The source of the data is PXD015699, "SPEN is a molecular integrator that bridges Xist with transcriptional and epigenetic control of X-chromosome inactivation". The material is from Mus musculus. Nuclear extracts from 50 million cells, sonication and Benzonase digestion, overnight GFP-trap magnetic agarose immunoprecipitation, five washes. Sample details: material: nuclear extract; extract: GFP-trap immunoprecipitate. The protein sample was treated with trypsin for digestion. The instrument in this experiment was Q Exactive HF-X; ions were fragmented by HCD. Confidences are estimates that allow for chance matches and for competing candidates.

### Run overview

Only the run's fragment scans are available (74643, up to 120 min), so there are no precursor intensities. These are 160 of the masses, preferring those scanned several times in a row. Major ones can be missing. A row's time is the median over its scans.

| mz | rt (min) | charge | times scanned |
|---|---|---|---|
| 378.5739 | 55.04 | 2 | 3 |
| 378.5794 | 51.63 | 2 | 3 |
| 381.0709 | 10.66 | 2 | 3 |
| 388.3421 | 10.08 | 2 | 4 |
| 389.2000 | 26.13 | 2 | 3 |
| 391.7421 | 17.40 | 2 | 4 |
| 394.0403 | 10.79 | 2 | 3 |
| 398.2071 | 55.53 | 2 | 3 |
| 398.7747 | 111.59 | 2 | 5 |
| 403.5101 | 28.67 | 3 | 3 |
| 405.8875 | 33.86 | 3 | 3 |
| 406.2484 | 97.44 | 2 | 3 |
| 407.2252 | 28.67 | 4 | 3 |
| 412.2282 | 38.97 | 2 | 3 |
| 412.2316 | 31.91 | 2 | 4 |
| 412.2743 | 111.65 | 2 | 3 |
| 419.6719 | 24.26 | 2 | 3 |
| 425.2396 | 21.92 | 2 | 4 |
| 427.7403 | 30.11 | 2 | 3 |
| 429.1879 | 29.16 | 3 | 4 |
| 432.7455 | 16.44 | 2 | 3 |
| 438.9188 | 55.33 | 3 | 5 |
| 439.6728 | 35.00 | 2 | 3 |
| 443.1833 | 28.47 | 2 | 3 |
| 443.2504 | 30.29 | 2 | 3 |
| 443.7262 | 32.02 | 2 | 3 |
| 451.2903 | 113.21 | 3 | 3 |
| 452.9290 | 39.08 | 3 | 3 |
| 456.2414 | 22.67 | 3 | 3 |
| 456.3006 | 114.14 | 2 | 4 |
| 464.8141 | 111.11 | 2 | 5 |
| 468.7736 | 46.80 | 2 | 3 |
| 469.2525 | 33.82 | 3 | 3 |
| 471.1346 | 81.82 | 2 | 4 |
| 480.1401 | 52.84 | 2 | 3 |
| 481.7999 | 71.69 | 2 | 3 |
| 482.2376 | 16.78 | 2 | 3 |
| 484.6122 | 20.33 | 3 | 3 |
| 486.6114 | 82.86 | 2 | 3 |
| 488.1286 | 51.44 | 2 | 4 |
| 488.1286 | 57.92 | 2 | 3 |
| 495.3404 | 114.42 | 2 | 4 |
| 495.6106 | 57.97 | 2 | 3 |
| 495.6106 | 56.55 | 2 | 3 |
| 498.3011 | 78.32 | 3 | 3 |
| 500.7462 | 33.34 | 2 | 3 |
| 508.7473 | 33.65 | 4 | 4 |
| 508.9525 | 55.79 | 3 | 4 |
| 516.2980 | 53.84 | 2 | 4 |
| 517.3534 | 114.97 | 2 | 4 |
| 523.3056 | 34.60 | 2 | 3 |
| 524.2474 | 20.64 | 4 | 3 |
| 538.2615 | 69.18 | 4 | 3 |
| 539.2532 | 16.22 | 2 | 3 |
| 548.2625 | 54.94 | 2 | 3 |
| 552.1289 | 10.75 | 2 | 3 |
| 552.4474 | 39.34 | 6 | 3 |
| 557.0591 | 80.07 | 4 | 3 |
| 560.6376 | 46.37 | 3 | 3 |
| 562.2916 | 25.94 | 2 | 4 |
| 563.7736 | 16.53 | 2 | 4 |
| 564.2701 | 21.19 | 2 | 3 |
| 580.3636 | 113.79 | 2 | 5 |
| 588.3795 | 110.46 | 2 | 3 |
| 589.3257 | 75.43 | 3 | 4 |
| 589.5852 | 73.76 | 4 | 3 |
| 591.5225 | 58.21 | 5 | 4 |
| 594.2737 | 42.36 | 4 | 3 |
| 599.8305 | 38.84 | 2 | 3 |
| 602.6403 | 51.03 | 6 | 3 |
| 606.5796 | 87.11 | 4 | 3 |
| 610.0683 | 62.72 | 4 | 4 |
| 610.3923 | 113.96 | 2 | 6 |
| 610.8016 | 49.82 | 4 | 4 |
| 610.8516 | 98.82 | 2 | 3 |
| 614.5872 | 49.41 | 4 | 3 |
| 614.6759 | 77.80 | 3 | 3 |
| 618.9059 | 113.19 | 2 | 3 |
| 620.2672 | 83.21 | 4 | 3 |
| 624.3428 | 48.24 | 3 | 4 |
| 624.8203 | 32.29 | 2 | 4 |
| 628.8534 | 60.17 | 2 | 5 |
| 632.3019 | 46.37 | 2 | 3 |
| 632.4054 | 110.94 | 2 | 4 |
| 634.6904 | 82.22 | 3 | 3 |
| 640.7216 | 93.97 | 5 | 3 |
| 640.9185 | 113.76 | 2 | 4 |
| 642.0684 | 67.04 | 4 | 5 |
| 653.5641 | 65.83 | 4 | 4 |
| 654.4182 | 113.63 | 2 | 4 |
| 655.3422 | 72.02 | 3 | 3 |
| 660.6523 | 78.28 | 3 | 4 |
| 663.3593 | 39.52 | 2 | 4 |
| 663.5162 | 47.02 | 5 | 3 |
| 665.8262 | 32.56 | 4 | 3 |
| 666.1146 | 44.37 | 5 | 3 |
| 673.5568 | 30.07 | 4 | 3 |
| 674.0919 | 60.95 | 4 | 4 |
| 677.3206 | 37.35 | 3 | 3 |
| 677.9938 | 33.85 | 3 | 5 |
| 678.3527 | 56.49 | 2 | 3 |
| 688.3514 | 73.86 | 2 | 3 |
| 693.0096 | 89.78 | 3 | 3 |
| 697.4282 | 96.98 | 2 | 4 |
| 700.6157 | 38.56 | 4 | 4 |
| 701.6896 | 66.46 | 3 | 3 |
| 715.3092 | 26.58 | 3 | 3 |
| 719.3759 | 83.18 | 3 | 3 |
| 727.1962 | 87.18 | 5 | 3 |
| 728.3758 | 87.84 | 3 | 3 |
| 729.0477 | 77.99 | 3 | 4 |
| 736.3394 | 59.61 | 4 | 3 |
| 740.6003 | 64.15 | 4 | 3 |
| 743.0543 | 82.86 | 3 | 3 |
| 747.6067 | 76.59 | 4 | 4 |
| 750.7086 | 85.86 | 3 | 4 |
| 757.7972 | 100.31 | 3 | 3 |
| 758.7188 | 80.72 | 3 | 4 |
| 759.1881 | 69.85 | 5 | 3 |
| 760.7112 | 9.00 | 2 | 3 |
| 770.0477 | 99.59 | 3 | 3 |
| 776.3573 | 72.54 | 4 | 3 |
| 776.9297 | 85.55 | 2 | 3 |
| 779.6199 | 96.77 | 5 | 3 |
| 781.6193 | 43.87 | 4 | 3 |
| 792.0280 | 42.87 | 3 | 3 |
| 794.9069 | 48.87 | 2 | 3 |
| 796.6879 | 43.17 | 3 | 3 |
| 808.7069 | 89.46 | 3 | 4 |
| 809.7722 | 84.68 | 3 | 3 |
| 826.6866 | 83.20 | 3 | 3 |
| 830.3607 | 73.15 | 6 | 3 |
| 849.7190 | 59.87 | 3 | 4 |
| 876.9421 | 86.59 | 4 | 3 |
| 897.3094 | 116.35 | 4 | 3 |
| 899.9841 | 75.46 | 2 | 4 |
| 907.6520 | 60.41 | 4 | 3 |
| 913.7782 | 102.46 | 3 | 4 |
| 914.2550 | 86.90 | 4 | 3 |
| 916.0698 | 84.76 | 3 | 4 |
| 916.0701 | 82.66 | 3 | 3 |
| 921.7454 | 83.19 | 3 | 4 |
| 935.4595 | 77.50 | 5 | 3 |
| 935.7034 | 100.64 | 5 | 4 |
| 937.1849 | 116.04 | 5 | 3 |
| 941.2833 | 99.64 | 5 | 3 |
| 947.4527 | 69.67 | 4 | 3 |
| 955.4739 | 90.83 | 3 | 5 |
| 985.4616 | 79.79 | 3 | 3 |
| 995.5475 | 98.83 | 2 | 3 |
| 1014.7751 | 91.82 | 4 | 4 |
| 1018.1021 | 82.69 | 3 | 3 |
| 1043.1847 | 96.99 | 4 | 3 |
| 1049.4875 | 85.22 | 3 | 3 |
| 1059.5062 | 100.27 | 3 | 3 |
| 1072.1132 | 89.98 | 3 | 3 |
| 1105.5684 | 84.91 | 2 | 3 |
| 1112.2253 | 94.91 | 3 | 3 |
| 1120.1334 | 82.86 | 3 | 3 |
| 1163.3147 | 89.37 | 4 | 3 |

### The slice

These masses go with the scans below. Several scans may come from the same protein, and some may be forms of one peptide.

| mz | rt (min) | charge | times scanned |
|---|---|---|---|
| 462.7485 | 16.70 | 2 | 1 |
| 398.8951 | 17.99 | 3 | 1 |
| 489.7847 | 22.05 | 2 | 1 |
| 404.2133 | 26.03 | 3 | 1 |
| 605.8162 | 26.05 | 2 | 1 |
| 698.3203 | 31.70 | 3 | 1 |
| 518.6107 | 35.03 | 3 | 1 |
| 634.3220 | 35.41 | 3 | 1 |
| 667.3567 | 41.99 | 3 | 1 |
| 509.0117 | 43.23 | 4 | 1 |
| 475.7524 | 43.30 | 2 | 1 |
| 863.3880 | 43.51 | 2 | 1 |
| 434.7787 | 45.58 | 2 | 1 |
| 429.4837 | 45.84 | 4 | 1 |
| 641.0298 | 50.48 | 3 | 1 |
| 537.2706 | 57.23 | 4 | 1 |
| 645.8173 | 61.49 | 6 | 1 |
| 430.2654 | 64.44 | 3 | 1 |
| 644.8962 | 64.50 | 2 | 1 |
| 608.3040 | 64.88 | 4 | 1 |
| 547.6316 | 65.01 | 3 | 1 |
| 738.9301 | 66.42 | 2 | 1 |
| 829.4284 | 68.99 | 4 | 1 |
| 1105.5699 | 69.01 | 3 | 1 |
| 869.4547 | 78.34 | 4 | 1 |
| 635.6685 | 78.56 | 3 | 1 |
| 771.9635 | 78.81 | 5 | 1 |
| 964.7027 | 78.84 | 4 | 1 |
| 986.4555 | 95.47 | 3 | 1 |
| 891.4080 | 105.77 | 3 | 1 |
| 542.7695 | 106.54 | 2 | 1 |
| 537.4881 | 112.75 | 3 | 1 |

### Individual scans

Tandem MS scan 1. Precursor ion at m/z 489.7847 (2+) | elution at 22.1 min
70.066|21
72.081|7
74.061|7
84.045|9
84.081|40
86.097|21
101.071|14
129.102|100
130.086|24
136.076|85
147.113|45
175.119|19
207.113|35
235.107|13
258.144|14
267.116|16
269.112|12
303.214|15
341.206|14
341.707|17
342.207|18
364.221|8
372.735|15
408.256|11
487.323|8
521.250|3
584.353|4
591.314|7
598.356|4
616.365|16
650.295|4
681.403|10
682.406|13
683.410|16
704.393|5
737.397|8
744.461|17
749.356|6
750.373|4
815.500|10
Assignments: [(72.081, "Imm-V"), (84.045, "Imm-E-H2O"), (84.081, "Imm-K-NH3"), (86.097, "Imm-L/I"), (101.071, "Imm-Q"), (129.102, "y1-H2O"), (130.086, "y1-NH3"), (136.076, "Imm-Y"), (147.113, "y1"), (207.113, "a2"), (235.107, "b2"), (258.144, "y2-NH3"), (364.221, "y6-NH3++"), (372.735, "y6++"), (408.256, "y7++"), (487.323, "y4"), (591.314, "b5"), (598.356, "y5-H2O"), (616.365, "y5"), (704.393, "b6"), (744.461, "y6"), (815.500, "y7")]
Shortlist:
- YAKEVLQK	99%
From: DNA-directed RNA polymerase II subunit RPB2 (Polr2b, Q8CFI7)

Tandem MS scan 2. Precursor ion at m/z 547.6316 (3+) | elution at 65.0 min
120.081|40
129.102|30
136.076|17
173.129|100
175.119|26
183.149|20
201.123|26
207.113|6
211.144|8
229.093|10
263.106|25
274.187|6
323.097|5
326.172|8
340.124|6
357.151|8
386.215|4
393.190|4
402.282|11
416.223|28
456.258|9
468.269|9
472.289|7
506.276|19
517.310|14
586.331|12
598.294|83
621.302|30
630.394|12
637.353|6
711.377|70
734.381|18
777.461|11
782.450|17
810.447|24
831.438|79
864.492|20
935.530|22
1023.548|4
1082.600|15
Assignments: [(173.129, "internal LS-CO"), (175.119, "y1"), (183.149, "internal PL-CO"), (201.123, "internal LS"), (211.144, "internal PL"), (326.172, "internal PDL"), (386.215, "b4"), (393.190, "y3"), (416.223, "y7++"), (506.276, "y4"), (598.294, "b6"), (621.302, "y5"), (711.377, "b7"), (734.381, "y6"), (782.450, "a8"), (810.447, "b8"), (831.438, "y7")]
Shortlist:
- RASAPDLVPLDLSMR	99%
From: Zinc finger protein 516 (Znf516, Q7TSH3)

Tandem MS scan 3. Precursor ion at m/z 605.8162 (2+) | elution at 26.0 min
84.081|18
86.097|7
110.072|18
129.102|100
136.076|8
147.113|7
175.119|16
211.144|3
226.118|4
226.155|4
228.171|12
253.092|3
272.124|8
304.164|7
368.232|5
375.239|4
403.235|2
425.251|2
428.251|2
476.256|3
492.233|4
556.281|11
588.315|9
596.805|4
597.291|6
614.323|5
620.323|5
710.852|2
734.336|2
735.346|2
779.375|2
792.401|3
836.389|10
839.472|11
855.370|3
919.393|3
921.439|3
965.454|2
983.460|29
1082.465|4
Assignments: [(84.081, "Imm-K-NH3"), (129.102, "y1-H2O"), (147.113, "y1"), (211.144, "b2-NH3"), (228.171, "b2"), (375.239, "b3"), (492.233, "y8++"), (556.281, "y9++"), (596.805, "precursor-H2O++"), (620.323, "y5"), (735.346, "y6"), (836.389, "y7"), (965.454, "y8-H2O"), (983.460, "y8")]
Shortlist:
- VKFTDDRVCK	99%
From: Putative RNA-binding protein Luc7-like 1 (Luc7l, Q9CYI4)

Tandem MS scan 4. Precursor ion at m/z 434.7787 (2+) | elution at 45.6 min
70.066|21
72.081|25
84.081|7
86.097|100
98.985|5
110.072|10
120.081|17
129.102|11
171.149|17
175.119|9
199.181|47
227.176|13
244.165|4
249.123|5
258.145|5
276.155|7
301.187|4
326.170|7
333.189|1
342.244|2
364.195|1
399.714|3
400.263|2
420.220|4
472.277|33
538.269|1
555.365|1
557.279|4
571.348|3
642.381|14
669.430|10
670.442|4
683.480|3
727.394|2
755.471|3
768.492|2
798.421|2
Assignments: [(70.066, "Imm-P"), (72.081, "Imm-V"), (84.081, "Imm-K-NH3"), (86.097, "Imm-L/I"), (129.102, "y1-H2O"), (199.181, "a2"), (227.176, "b2"), (258.145, "y2-H2O"), (276.155, "y2"), (326.170, "internal PVE"), (472.277, "y4"), (571.348, "y5"), (642.381, "y6"), (755.471, "y7")]
Shortlist:
- LLAVPVEK	99%
From: WD repeat and HMG-box DNA-binding protein 1 (Wdhd1, P59328)

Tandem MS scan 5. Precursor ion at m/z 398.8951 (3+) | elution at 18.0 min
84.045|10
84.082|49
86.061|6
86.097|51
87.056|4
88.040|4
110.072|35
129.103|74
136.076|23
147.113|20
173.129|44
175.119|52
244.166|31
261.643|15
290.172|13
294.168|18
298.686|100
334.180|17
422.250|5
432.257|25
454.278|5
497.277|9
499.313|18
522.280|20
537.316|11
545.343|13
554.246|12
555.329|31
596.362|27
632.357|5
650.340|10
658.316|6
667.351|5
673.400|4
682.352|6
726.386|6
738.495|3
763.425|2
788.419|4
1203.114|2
Assignments: [(84.045, "Imm-E-H2O"), (84.082, "Imm-K-NH3"), (86.097, "Imm-L/I"), (88.040, "Imm-D"), (110.072, "Imm-H"), (175.119, "y1"), (261.643, "b4++"), (294.168, "b2"), (432.257, "y3"), (522.280, "b4"), (545.343, "y4"), (650.340, "b5"), (673.400, "y5"), (763.425, "b6")]
Shortlist:
- RHIDQLKER	99%
From: DNA-directed RNA polymerase II subunit RPB2 (Polr2b, Q8CFI7)

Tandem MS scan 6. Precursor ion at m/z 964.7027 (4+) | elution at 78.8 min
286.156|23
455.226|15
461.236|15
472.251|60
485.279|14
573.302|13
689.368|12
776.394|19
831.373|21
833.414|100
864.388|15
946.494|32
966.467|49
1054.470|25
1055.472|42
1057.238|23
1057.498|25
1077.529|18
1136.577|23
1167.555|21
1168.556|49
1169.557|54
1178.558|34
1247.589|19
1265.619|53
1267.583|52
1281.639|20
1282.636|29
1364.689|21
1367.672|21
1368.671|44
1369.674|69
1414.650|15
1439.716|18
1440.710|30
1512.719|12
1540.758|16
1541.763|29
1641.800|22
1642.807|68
Assignments: [(455.226, "y4-NH3"), (472.251, "y4"), (573.302, "y5"), (831.373, "b21+++"), (833.414, "y7"), (864.388, "b22+++"), (946.494, "y8"), (1077.529, "y9"), (1265.619, "y11"), (1364.689, "y12")]
Shortlist:
- TDSTGTHSLYTTYKDYEIMFHVSTMLPYTPNNK	60%
From: Signal-induced proliferation-associated 1-like protein 1 (Sipa1l1, Q8C0T5), if the peptide is right
Probably co-isolated: WVTTASLLDYDTVAGADK (2+, m/z 963.48): b2 286.156, y5 461.236, y10 1054.470, y11 1167.555, y13 1367.672

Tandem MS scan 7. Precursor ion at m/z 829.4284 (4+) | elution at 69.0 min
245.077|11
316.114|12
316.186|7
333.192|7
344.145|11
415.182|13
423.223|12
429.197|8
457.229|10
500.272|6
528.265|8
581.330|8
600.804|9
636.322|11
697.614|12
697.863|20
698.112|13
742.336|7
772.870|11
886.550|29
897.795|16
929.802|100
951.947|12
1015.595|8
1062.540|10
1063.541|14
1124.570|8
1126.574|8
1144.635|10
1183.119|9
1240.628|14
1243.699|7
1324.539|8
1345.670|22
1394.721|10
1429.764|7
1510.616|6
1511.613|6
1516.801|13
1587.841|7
Assignments: [(245.077, "internal ED"), (316.114, "internal EDA"), (344.145, "internal VED"), (415.182, "internal VEDA"), (423.223, "internal PPID"), (457.229, "b4"), (500.272, "a5"), (528.265, "b5"), (886.550, "y7"), (929.802, "y25+++"), (1015.595, "y8"), (1062.540, "y19++"), (1126.574, "y20++"), (1144.635, "y9"), (1183.119, "y21++"), (1240.628, "y22++"), (1243.699, "y10"), (1429.764, "y12"), (1516.801, "y13"), (1587.841, "y14")]
Shortlist:
- IVEDAPPIDLQAEAQHASGEVEEPPRYLLK	90%
From: DNA-directed RNA polymerase II subunit RPB2 (Polr2b, Q8CFI7)

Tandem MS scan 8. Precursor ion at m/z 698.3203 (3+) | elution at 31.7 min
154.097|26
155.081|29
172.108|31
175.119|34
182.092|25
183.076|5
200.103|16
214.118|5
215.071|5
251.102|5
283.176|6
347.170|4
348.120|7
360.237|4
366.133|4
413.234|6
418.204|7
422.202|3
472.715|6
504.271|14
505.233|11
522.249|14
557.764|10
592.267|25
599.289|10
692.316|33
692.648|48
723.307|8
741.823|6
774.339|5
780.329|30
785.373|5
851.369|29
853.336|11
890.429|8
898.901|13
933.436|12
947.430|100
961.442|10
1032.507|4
Assignments: no ion series assigned
Shortlist: not identified

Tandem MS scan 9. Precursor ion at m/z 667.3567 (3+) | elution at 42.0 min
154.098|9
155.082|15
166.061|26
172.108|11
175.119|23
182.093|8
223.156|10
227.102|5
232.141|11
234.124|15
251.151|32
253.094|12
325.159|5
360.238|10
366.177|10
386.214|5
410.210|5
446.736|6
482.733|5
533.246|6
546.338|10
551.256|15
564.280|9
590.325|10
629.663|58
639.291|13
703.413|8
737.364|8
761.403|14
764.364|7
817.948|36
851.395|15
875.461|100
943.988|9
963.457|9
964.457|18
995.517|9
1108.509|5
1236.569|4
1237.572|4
Assignments: [(175.119, "y1"), (223.156, "a2"), (251.151, "b2"), (253.094, "internal HD"), (366.177, "b3"), (590.325, "y5"), (629.663, "y16+++"), (703.413, "y6"), (761.403, "y13++"), (817.948, "y14++"), (875.461, "y15++"), (943.988, "y16++"), (995.517, "y8")]
Shortlist:
- IHDLALRADYEIASKER	99%
From: Putative RNA-binding protein Luc7-like 1 (Luc7l, Q9CYI4)

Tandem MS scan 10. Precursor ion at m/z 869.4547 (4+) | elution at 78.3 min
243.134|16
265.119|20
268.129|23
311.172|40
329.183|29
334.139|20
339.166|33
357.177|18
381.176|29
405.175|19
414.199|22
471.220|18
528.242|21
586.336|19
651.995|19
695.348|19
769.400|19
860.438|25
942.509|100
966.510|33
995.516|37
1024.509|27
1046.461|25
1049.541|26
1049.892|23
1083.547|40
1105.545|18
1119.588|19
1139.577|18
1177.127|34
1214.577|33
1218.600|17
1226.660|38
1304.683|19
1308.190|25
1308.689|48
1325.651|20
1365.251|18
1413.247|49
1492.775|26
Assignments: [(265.119, "internal TY"), (311.172, "b3-H2O"), (329.183, "b3"), (769.400, "y6"), (860.438, "b8"), (942.509, "y24+++"), (1049.541, "y27+++"), (1105.545, "b10-NH3"), (1119.588, "y19++"), (1139.577, "y9"), (1177.127, "y20++"), (1226.660, "y21++"), (1308.190, "y22++"), (1308.689, "y22++ 13C"), (1325.651, "y11"), (1413.247, "y24++")]
Shortlist:
- NLTYSAPLYVDITKTVIKEGEEQLQTQHQK	90%
From: DNA-directed RNA polymerase II subunit RPB2 (Polr2b, Q8CFI7)

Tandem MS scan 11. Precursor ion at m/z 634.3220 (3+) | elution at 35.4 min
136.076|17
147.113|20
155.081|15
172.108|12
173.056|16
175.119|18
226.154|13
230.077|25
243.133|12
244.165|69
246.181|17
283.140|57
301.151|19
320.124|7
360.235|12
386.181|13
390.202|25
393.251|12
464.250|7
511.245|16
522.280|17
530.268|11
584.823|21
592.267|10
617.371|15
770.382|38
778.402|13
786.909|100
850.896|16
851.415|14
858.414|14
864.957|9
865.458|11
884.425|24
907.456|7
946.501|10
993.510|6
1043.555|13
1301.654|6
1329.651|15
Assignments: [(136.076, "Imm-Y"), (147.113, "y1"), (173.056, "b2"), (226.154, "y2-H2O"), (230.077, "b3"), (244.165, "y2"), (301.151, "internal GVGS"), (390.202, "y3-NH3"), (464.250, "y4"), (522.280, "y10++"), (778.402, "y15-NH3++"), (786.909, "y15++"), (858.414, "b9"), (864.957, "y17++"), (865.458, "y17++ 13C"), (946.501, "y9"), (1043.555, "y10")]
Shortlist:
- GDGVGSTRQPPSQGLGYPK	90%
From: Protein PRRC2A (Prrc2a, Q7TSC1)

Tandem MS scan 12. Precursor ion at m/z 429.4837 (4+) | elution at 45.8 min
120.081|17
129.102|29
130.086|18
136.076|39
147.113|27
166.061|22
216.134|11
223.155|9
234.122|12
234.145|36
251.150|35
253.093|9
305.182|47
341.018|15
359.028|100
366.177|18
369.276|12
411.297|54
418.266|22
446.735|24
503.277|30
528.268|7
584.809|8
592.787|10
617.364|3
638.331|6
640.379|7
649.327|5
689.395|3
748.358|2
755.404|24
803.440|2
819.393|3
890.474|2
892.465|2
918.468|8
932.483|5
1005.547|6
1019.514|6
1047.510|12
Compared with scan 9, the neutral mass is about 285.14 Da lighter. Shared peaks include that scan's b2 and b3. Shifted by that mass: scan 9's y5 to 305.182 (y3 here), y6 to 418.266 (y4 here).
Assignments: [(129.102, "y1-H2O"), (130.086, "y1-NH3"), (136.076, "Imm-Y"), (147.113, "y1"), (216.134, "y2-H2O"), (223.155, "a2"), (234.145, "y2"), (251.150, "b2"), (253.093, "internal HD"), (305.182, "y3"), (366.177, "b3"), (418.266, "y4"), (503.277, "b9++"), (584.809, "b10++"), (649.327, "b11++"), (1005.547, "b9")]
Shortlist:
- IHDLALRADYEIASK	99%
From: Putative RNA-binding protein Luc7-like 1 (Luc7l, Q9CYI4)

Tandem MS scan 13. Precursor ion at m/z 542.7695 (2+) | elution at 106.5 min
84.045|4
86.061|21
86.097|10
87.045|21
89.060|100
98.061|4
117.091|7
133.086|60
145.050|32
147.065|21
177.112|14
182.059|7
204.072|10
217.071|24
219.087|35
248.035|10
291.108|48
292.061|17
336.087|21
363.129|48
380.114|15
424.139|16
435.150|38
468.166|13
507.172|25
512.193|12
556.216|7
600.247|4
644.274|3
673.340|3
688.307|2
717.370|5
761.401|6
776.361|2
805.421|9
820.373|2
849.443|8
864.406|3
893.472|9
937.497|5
Assignments: no ion series assigned
Shortlist: not identified

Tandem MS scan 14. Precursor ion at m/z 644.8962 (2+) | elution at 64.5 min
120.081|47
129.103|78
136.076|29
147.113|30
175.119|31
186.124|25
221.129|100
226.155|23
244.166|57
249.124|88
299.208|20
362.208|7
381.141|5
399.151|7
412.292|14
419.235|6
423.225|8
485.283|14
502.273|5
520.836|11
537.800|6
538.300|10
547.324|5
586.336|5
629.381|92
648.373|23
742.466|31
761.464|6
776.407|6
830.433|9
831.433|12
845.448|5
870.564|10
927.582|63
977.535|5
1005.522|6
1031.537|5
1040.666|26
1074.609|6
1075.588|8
Assignments: [(120.081, "Imm-F"), (175.119, "y1"), (186.124, "internal GK"), (221.129, "a2"), (249.124, "b2"), (299.208, "internal IGK"), (362.208, "b3"), (412.292, "internal IGKI"), (520.836, "y9++"), (547.324, "b5"), (629.381, "y5"), (742.466, "y6"), (870.564, "y7"), (927.582, "y8"), (1040.666, "y9")]
Shortlist:
- TFIGKIPIMLR	99%
From: DNA-directed RNA polymerase II subunit RPB2 (Polr2b, Q8CFI7)

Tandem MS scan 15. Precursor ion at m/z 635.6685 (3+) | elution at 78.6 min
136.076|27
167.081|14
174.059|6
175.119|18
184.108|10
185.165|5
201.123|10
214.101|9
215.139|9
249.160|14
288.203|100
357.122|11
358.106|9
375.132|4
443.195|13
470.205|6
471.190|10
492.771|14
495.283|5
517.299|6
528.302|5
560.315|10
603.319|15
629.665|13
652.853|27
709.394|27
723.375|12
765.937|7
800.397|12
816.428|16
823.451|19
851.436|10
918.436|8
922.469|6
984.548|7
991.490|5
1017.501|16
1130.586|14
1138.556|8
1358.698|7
Assignments: [(175.119, "y1"), (288.203, "y2"), (357.122, "b3-H2O"), (358.106, "b3-NH3"), (375.132, "b3"), (470.205, "b4-H2O"), (471.190, "b4-NH3"), (495.283, "y8++"), (603.319, "y10++"), (629.665, "precursor-H2O+++"), (652.853, "y11++"), (709.394, "y12++"), (765.937, "y13++"), (800.397, "b14-H2O++"), (823.451, "y14++")]
Shortlist:
- QMDIIVSEVSMIRDIR	99%
From: DNA-directed RNA polymerase II subunit RPB2 (Polr2b, Q8CFI7)

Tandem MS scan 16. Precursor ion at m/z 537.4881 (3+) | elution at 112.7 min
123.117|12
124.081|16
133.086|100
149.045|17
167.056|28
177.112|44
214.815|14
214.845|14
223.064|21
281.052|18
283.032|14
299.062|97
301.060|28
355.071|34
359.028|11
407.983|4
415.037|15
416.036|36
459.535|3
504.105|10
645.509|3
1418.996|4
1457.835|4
Assignments: no ion series assigned
Shortlist: no confident match

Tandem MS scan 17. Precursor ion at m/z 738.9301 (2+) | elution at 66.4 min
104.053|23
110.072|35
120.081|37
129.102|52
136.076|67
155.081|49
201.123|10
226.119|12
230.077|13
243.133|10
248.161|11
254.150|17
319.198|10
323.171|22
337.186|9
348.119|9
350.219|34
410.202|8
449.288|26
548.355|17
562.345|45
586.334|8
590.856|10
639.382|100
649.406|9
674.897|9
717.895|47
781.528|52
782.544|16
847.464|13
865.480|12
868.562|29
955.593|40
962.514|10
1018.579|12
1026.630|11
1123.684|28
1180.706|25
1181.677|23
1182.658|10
Assignments: [(226.119, "internal GAP"), (323.171, "internal APGP"), (410.202, "internal PGPAS"), (562.345, "y11++"), (590.856, "y12++"), (639.382, "y13++"), (674.897, "y14++"), (781.528, "y7"), (868.562, "y8"), (955.593, "y9"), (1026.630, "y10"), (1123.684, "y11"), (1180.706, "y12")]
Shortlist:
- AGAPGPASSPALLVLR	99%
From: E3 ubiquitin-protein ligase RNF169 (Rnf169, E9Q7F2)

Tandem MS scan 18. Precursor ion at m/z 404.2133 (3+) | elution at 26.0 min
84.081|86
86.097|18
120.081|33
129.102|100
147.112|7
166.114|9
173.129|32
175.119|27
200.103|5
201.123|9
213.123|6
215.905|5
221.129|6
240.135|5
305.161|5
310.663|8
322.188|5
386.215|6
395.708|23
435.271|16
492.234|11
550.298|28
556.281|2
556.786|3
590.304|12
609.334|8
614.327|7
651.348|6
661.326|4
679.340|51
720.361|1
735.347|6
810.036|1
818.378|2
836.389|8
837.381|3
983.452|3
Same neutral mass as scan 3, at another charge and at about the same time. The peaks in common include that scan's y1, y6, y7, y8, y8++ and y9++.
Assignments: [(84.081, "Imm-K-NH3"), (120.081, "Imm-F"), (129.102, "y1-H2O"), (147.112, "y1"), (310.663, "y5++"), (492.234, "y8++"), (556.281, "y9++"), (556.786, "y9++ 13C"), (735.347, "y6"), (818.378, "y7-H2O"), (836.389, "y7"), (983.452, "y8")]
Shortlist:
- VKFTDDRVCK	90%
From: Putative RNA-binding protein Luc7-like 1 (Luc7l, Q9CYI4)

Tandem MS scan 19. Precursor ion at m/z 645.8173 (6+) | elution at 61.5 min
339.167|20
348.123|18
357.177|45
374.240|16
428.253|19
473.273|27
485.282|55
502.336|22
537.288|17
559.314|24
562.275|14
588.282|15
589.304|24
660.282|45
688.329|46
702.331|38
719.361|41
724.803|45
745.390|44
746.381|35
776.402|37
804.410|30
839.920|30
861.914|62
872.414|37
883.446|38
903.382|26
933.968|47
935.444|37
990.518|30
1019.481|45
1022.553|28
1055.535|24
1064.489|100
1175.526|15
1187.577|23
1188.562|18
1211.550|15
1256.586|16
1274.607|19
Assignments: [(339.167, "b3-H2O"), (348.123, "internal SME"), (357.177, "b3"), (473.273, "y4-H2O"), (589.304, "y16+++"), (688.329, "b12++"), (719.361, "y13++"), (839.920, "y15++"), (872.414, "b16-H2O++"), (883.446, "y16++"), (933.968, "y17++"), (990.518, "y18++"), (1211.550, "b11-NH3")]
Shortlist:
- QEVPSTTDRVDFPASMEITSLQHTLDSQAGHSKEK	60%
From: Zinc finger protein 516 (Znf516, Q7TSH3), if the peptide is right

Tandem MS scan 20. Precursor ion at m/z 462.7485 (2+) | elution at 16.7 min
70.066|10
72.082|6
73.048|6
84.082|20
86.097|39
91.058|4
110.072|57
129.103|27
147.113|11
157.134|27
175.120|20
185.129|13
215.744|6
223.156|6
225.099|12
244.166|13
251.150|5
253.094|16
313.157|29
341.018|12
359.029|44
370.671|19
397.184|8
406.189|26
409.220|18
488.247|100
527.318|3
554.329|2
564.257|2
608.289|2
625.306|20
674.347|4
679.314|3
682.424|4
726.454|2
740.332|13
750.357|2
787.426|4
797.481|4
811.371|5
Assignments: [(72.082, "Imm-V"), (84.082, "Imm-K-NH3"), (86.097, "Imm-L/I"), (110.072, "Imm-H"), (129.103, "y1-H2O"), (147.113, "y1"), (223.156, "a2"), (251.150, "b2"), (674.347, "y6"), (679.314, "b6"), (787.426, "y7")]
Shortlist:
- HLEQNGVK	95%
From: E3 ubiquitin-protein ligase RNF169 (Rnf169, E9Q7F2)
Probably co-isolated: LADHPSER (2+, m/z 462.73): y1 175.120, b2 185.129, y4 488.247, y5 625.306, y6 740.332, y7 811.371

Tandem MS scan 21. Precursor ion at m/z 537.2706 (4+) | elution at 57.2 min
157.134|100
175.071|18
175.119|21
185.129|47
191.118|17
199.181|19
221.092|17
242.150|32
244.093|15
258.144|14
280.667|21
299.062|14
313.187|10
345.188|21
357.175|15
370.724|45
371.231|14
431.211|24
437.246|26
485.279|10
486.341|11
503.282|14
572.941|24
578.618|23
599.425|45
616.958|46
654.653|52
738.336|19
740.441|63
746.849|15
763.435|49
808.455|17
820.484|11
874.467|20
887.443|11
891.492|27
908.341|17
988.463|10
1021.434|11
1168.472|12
Assignments: [(157.134, "a2"), (175.119, "y1"), (185.129, "b2"), (280.667, "y4++"), (345.188, "y5++"), (357.175, "internal LDQ"), (431.211, "y7++"), (578.618, "y15+++"), (616.958, "y16+++"), (654.653, "y17+++"), (738.336, "y13-NH3++"), (746.849, "y13++")]
Shortlist:
- ALLDQLMGTARDGDETRQR	90%
From: Putative RNA-binding protein Luc7-like 1 (Luc7l, Q9CYI4)

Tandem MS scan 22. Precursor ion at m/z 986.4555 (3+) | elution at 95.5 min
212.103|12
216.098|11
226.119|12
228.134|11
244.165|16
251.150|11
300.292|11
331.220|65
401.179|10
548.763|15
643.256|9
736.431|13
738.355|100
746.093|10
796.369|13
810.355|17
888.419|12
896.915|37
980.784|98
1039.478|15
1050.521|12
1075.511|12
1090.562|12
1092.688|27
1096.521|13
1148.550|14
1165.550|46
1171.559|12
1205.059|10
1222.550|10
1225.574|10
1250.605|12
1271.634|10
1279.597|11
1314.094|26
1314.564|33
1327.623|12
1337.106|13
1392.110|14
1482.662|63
Assignments: [(251.150, "internal HL"), (331.220, "y2"), (401.179, "b3"), (548.763, "y9++"), (738.355, "y12++"), (810.355, "b13++"), (896.915, "y15++"), (980.784, "precursor-NH3+++"), (1039.478, "b17-H2O++"), (1050.521, "b8"), (1096.521, "y9"), (1165.550, "b9"), (1205.059, "b20++"), (1222.550, "y20++"), (1225.574, "y10"), (1314.094, "b22++"), (1327.623, "y22-H2O++"), (1392.110, "b23++"), (1482.662, "b12")]
Shortlist:
- ERDLFFELDAMDHLESFIAECDRR	90%
From: Putative RNA-binding protein Luc7-like 1 (Luc7l, Q9CYI4)

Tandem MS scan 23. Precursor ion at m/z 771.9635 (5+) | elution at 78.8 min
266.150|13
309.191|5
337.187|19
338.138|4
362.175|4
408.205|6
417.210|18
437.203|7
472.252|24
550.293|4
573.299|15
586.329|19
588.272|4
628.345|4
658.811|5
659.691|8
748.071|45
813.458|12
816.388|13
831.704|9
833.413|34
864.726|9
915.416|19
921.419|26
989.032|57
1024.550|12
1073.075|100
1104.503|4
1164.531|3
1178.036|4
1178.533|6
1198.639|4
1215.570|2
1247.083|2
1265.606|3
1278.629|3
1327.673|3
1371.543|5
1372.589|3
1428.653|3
Assignments: [(408.205, "y7-H2O++"), (417.210, "y7++"), (472.252, "y4"), (573.299, "y5"), (816.388, "y7-NH3"), (833.413, "y7"), (1104.503, "b19++"), (1164.531, "b11"), (1178.036, "b20++"), (1178.533, "b20++ 13C"), (1265.606, "y11"), (1428.653, "b13")]
Shortlist:
- TDSTGTHSLYTTYKDYEIMFHVSTMLPYTPNNK	90%
From: Signal-induced proliferation-associated 1-like protein 1 (Sipa1l1, Q8C0T5)

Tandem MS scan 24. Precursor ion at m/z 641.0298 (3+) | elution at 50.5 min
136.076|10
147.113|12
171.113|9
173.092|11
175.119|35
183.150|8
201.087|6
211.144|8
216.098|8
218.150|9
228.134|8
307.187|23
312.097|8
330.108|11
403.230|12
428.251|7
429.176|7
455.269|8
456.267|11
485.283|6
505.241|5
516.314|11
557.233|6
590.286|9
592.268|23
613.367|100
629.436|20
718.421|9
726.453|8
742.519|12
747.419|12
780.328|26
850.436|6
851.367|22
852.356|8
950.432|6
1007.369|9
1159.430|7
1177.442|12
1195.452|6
Assignments: [(147.113, "y1"), (173.092, "a2"), (201.087, "b2"), (218.150, "y2"), (428.251, "b4"), (590.286, "b10++"), (629.436, "y6"), (742.519, "y7"), (747.419, "y13++")]
Shortlist:
- AEKVHELNEEIGKLLAK	90%
From: Putative RNA-binding protein Luc7-like 1 (Luc7l, Q9CYI4)
Probably co-isolated: SQSSHSYDDSTLPLIDR (3+, m/z 640.97): y1 175.119, b2 216.098, y3 403.230, y4 516.314, y5 613.367, y6 726.453, b9 1007.369, b11 1195.452

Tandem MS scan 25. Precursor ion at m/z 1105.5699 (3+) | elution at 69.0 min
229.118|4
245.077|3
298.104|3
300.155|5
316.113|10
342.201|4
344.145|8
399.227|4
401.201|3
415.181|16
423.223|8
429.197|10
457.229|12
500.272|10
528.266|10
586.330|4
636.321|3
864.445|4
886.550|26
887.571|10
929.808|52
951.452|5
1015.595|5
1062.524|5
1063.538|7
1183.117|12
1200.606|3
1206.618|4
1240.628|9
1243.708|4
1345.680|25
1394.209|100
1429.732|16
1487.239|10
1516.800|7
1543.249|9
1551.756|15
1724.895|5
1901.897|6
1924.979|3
Same neutral mass as scan 7, at another charge and at about the same time. The peaks in common include that scan's b5, y7, y8, y10, y13, y19++, y21++ and y22++.
Assignments: [(229.118, "internal VE"), (245.077, "internal ED"), (298.104, "internal EDA-H2O"), (316.113, "internal EDA"), (342.201, "b3"), (344.145, "internal VED"), (415.181, "internal VEDA"), (423.223, "internal PPID"), (457.229, "b4"), (500.272, "a5"), (528.266, "b5"), (864.445, "b16++"), (886.550, "y7"), (1015.595, "y8"), (1062.524, "y19++"), (1183.117, "y21++"), (1240.628, "y22++"), (1243.708, "y10"), (1345.680, "y24++"), (1394.209, "y25++"), (1429.732, "y26++"), (1487.239, "y27++"), (1516.800, "y13"), (1543.249, "y28-NH3++"), (1551.756, "y28++"), (1724.895, "y15")]
Shortlist:
- IVEDAPPIDLQAEAQHASGEVEEPPRYLLK	90%
From: DNA-directed RNA polymerase II subunit RPB2 (Polr2b, Q8CFI7)

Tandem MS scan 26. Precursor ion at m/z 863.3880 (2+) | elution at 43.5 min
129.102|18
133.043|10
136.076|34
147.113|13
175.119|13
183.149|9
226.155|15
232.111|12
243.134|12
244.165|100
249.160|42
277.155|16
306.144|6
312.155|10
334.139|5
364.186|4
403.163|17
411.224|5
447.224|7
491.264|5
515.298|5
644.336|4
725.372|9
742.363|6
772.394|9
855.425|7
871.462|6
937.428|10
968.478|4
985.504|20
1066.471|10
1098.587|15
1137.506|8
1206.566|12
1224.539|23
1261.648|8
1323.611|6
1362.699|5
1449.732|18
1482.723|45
Assignments: no ion series assigned
Shortlist: none found

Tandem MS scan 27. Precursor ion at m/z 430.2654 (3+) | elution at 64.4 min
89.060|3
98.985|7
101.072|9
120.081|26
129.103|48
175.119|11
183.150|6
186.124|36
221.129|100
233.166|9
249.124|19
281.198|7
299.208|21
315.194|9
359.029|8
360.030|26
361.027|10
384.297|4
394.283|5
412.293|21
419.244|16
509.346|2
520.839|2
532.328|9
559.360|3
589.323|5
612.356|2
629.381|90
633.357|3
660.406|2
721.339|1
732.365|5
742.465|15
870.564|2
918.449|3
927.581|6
The same neutral mass as scan 14, in a different charge state and at about the same time. Shared peaks include that scan's b2, y1, y5, y6, y7, y8 and y9++.
Assignments: [(120.081, "Imm-F"), (175.119, "y1"), (186.124, "internal GK"), (221.129, "a2"), (249.124, "b2"), (299.208, "internal IGK"), (315.194, "y5++"), (412.293, "internal IGKI"), (419.244, "y3"), (520.839, "y9++"), (532.328, "y4"), (612.356, "y5-NH3"), (629.381, "y5"), (660.406, "b6"), (742.465, "y6"), (870.564, "y7"), (927.581, "y8")]
Shortlist:
- TFIGKIPIMLR	99%
From: DNA-directed RNA polymerase II subunit RPB2 (Polr2b, Q8CFI7)

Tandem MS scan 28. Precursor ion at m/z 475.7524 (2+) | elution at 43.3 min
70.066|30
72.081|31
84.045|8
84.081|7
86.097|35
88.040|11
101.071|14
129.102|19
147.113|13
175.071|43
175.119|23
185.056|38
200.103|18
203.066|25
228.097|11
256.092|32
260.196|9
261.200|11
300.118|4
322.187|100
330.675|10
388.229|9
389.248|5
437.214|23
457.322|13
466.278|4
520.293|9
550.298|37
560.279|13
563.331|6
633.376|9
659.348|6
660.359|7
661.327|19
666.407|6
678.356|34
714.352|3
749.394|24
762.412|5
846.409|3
Assignments: [(84.045, "Imm-E-H2O"), (86.097, "Imm-L/I"), (175.119, "y1"), (300.118, "b3-H2O"), (389.248, "y3"), (520.293, "y4"), (633.376, "y5"), (762.412, "y6")]
Shortlist:
- TSELMTLR	90%
From: Signal-induced proliferation-associated 1-like protein 1 (Sipa1l1, Q8C0T5)
Probably co-isolated: DSAQLDFR (2+, m/z 476.23): b2 203.066, y2 322.187, y3 437.214, y4 550.298, y5 678.356, y6 749.394

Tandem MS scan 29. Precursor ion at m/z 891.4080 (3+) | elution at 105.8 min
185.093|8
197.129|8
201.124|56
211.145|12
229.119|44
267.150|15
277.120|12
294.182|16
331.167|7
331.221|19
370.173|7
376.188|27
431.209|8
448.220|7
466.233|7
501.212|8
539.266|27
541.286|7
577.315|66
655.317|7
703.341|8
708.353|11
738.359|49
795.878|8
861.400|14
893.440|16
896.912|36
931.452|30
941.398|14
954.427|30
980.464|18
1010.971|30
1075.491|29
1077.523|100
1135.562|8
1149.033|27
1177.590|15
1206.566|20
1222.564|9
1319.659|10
Compared with scan 22, this peptide measures about 285.14 Da lighter. Shared peaks include that scan's y2, y12++, y15++ and y20++.
Assignments: [(201.124, "a2"), (229.119, "b2"), (277.120, "internal FE"), (331.221, "y2"), (376.188, "b3"), (738.359, "y12++"), (795.878, "y13++"), (861.400, "y14++"), (896.912, "y15++"), (954.427, "y16++"), (1010.971, "y17++"), (1075.491, "y18++"), (1149.033, "y19++"), (1222.564, "y20++")]
Shortlist:
- DLFFELDAMDHLESFIAECDRR	90%
From: Putative RNA-binding protein Luc7-like 1 (Luc7l, Q9CYI4)

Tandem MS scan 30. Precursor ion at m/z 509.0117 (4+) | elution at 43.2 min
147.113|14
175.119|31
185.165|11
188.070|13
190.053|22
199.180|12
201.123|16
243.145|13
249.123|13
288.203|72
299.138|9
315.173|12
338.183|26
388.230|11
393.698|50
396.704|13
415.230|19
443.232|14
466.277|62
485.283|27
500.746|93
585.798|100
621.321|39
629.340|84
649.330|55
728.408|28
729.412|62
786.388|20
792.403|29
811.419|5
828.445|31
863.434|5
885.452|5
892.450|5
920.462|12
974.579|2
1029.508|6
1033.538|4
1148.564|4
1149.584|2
Assignments: [(147.113, "y1"), (201.123, "internal TV"), (315.173, "y4++"), (393.698, "b6++"), (396.704, "y5++"), (443.232, "b7++"), (466.277, "y3"), (500.746, "b8++"), (585.798, "b10++"), (621.321, "b11++"), (629.340, "y4"), (649.330, "b5"), (786.388, "b6"), (792.403, "y5"), (863.434, "y6"), (885.452, "b7"), (920.462, "y7"), (1033.538, "y8"), (1148.564, "y9")]
Shortlist:
- RYTVEHVDLGAYYYRK	99%
From: Signal-induced proliferation-associated 1-like protein 1 (Sipa1l1, Q8C0T5)

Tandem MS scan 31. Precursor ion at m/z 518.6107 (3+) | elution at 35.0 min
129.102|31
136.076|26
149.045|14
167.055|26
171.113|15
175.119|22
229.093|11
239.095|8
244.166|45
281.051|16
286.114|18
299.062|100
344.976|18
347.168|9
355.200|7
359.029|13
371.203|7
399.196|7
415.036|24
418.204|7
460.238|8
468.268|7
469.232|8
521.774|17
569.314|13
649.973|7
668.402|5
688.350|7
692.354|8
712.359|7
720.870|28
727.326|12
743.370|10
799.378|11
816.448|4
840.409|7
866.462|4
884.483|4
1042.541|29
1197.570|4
Assignments: [(129.102, "y1-H2O"), (171.113, "b2"), (244.166, "y2"), (286.114, "internal GNN"), (355.200, "y3-H2O"), (371.203, "a4"), (399.196, "b4"), (460.238, "y4"), (521.774, "y9++"), (569.314, "y10-H2O++"), (688.350, "y6"), (692.354, "y12++"), (712.359, "y13-NH3++"), (720.870, "y13++"), (816.448, "y7"), (1042.541, "y9")]
Shortlist:
- LGNNLPEKDISEPK	99%
From: Zinc finger protein 516 (Znf516, Q7TSH3)

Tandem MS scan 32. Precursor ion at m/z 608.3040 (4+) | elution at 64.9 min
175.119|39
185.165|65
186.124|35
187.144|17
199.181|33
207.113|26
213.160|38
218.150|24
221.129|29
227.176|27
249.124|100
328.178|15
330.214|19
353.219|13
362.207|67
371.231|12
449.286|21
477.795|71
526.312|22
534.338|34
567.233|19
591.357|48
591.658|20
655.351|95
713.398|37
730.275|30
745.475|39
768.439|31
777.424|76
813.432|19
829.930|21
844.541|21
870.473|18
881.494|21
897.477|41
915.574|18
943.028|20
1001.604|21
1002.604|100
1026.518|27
Assignments: [(175.119, "y1"), (371.231, "internal AVSI"), (449.286, "y8++"), (477.795, "y9++"), (534.338, "y10++"), (567.233, "b4"), (591.357, "y11++"), (713.398, "y13++"), (777.424, "y15++")]
Shortlist:
- EHWNYFGADENLGPVAVSIRR	90%
From: Signal-induced proliferation-associated 1-like protein 1 (Sipa1l1, Q8C0T5)

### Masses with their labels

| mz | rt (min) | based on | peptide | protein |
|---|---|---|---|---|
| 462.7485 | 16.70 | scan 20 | HLEQNGVK | Rnf169 |
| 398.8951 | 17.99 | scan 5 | RHIDQLKER | Polr2b |
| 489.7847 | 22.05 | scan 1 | YAKEVLQK | Polr2b |
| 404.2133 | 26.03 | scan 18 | VKFTDDRVCK | Luc7l |
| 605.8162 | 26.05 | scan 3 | VKFTDDRVCK | Luc7l |
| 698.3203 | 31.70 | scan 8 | unknown | - |
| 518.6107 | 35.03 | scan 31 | LGNNLPEKDISEPK | Znf516 |
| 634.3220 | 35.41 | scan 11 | GDGVGSTRQPPSQGLGYPK | Prrc2a |
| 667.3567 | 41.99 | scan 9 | IHDLALRADYEIASKER | Luc7l |
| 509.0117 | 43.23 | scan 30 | RYTVEHVDLGAYYYRK | Sipa1l1 |
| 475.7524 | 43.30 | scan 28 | TSELMTLR | Sipa1l1 |
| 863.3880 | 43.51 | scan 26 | unknown | - |
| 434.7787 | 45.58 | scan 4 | LLAVPVEK | Wdhd1 |
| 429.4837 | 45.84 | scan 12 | IHDLALRADYEIASK | Luc7l |
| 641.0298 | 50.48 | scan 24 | AEKVHELNEEIGKLLAK | Luc7l |
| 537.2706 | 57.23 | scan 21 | ALLDQLMGTARDGDETRQR | Luc7l |
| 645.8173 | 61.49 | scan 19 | QEVPSTTDRVDFPASMEITSLQHTLDSQAGHSKEK (uncertain) | Znf516, if the peptide is right |
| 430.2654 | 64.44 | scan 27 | TFIGKIPIMLR | Polr2b |
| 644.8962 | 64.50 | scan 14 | TFIGKIPIMLR | Polr2b |
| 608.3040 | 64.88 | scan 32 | EHWNYFGADENLGPVAVSIRR | Sipa1l1 |
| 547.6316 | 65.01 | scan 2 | RASAPDLVPLDLSMR | Znf516 |
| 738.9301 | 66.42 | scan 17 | AGAPGPASSPALLVLR | Rnf169 |
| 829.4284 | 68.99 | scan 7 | IVEDAPPIDLQAEAQHASGEVEEPPRYLLK | Polr2b |
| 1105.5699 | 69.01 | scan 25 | IVEDAPPIDLQAEAQHASGEVEEPPRYLLK | Polr2b |
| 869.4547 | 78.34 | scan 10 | NLTYSAPLYVDITKTVIKEGEEQLQTQHQK | Polr2b |
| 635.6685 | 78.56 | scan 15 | QMDIIVSEVSMIRDIR | Polr2b |
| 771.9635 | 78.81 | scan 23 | TDSTGTHSLYTTYKDYEIMFHVSTMLPYTPNNK | Sipa1l1 |
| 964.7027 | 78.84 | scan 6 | TDSTGTHSLYTTYKDYEIMFHVSTMLPYTPNNK (uncertain) | Sipa1l1, if the peptide is right |
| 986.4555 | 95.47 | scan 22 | ERDLFFELDAMDHLESFIAECDRR | Luc7l |
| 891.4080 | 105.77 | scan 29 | DLFFELDAMDHLESFIAECDRR | Luc7l |
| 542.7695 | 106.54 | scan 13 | unknown | - |
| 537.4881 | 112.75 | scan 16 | unknown | - |

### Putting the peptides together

- Scans 1, 5, 7, 10, 14, 15, 25 and 27: 6 peptides of DNA-directed RNA polymerase II subunit RPB2 (Polr2b, Q8CFI7). These scans cover residues 58-87, 117-157, 338-345, 593-608 and 638-646 of its 1174 residues.
- Scans 2 and 31: 2 peptides of Zinc finger protein 516 (Znf516, Q7TSH3). These scans cover residues 617-630 and 718-732 of its 1157 residues. Scan 19 may belong here too.
- Scans 3, 9, 12, 18, 21, 22, 24 and 29: 7 peptides of Putative RNA-binding protein Luc7-like 1 (Luc7l, Q9CYI4). These scans cover residues 9-37, 62-100 and 123-139 of its 371 residues.
- Scans 17 and 20: 2 peptides of E3 ubiquitin-protein ligase RNF169 (Rnf169, E9Q7F2). These scans cover residues 36-51 and 617-624 of its 694 residues.
- Scans 23, 28, 30 and 32: 4 peptides of Signal-induced proliferation-associated 1-like protein 1 (Sipa1l1, Q8C0T5). These scans cover residues 479-494, 500-520, 541-548 and 665-697 of its 1782 residues. Scan 6 may belong here too.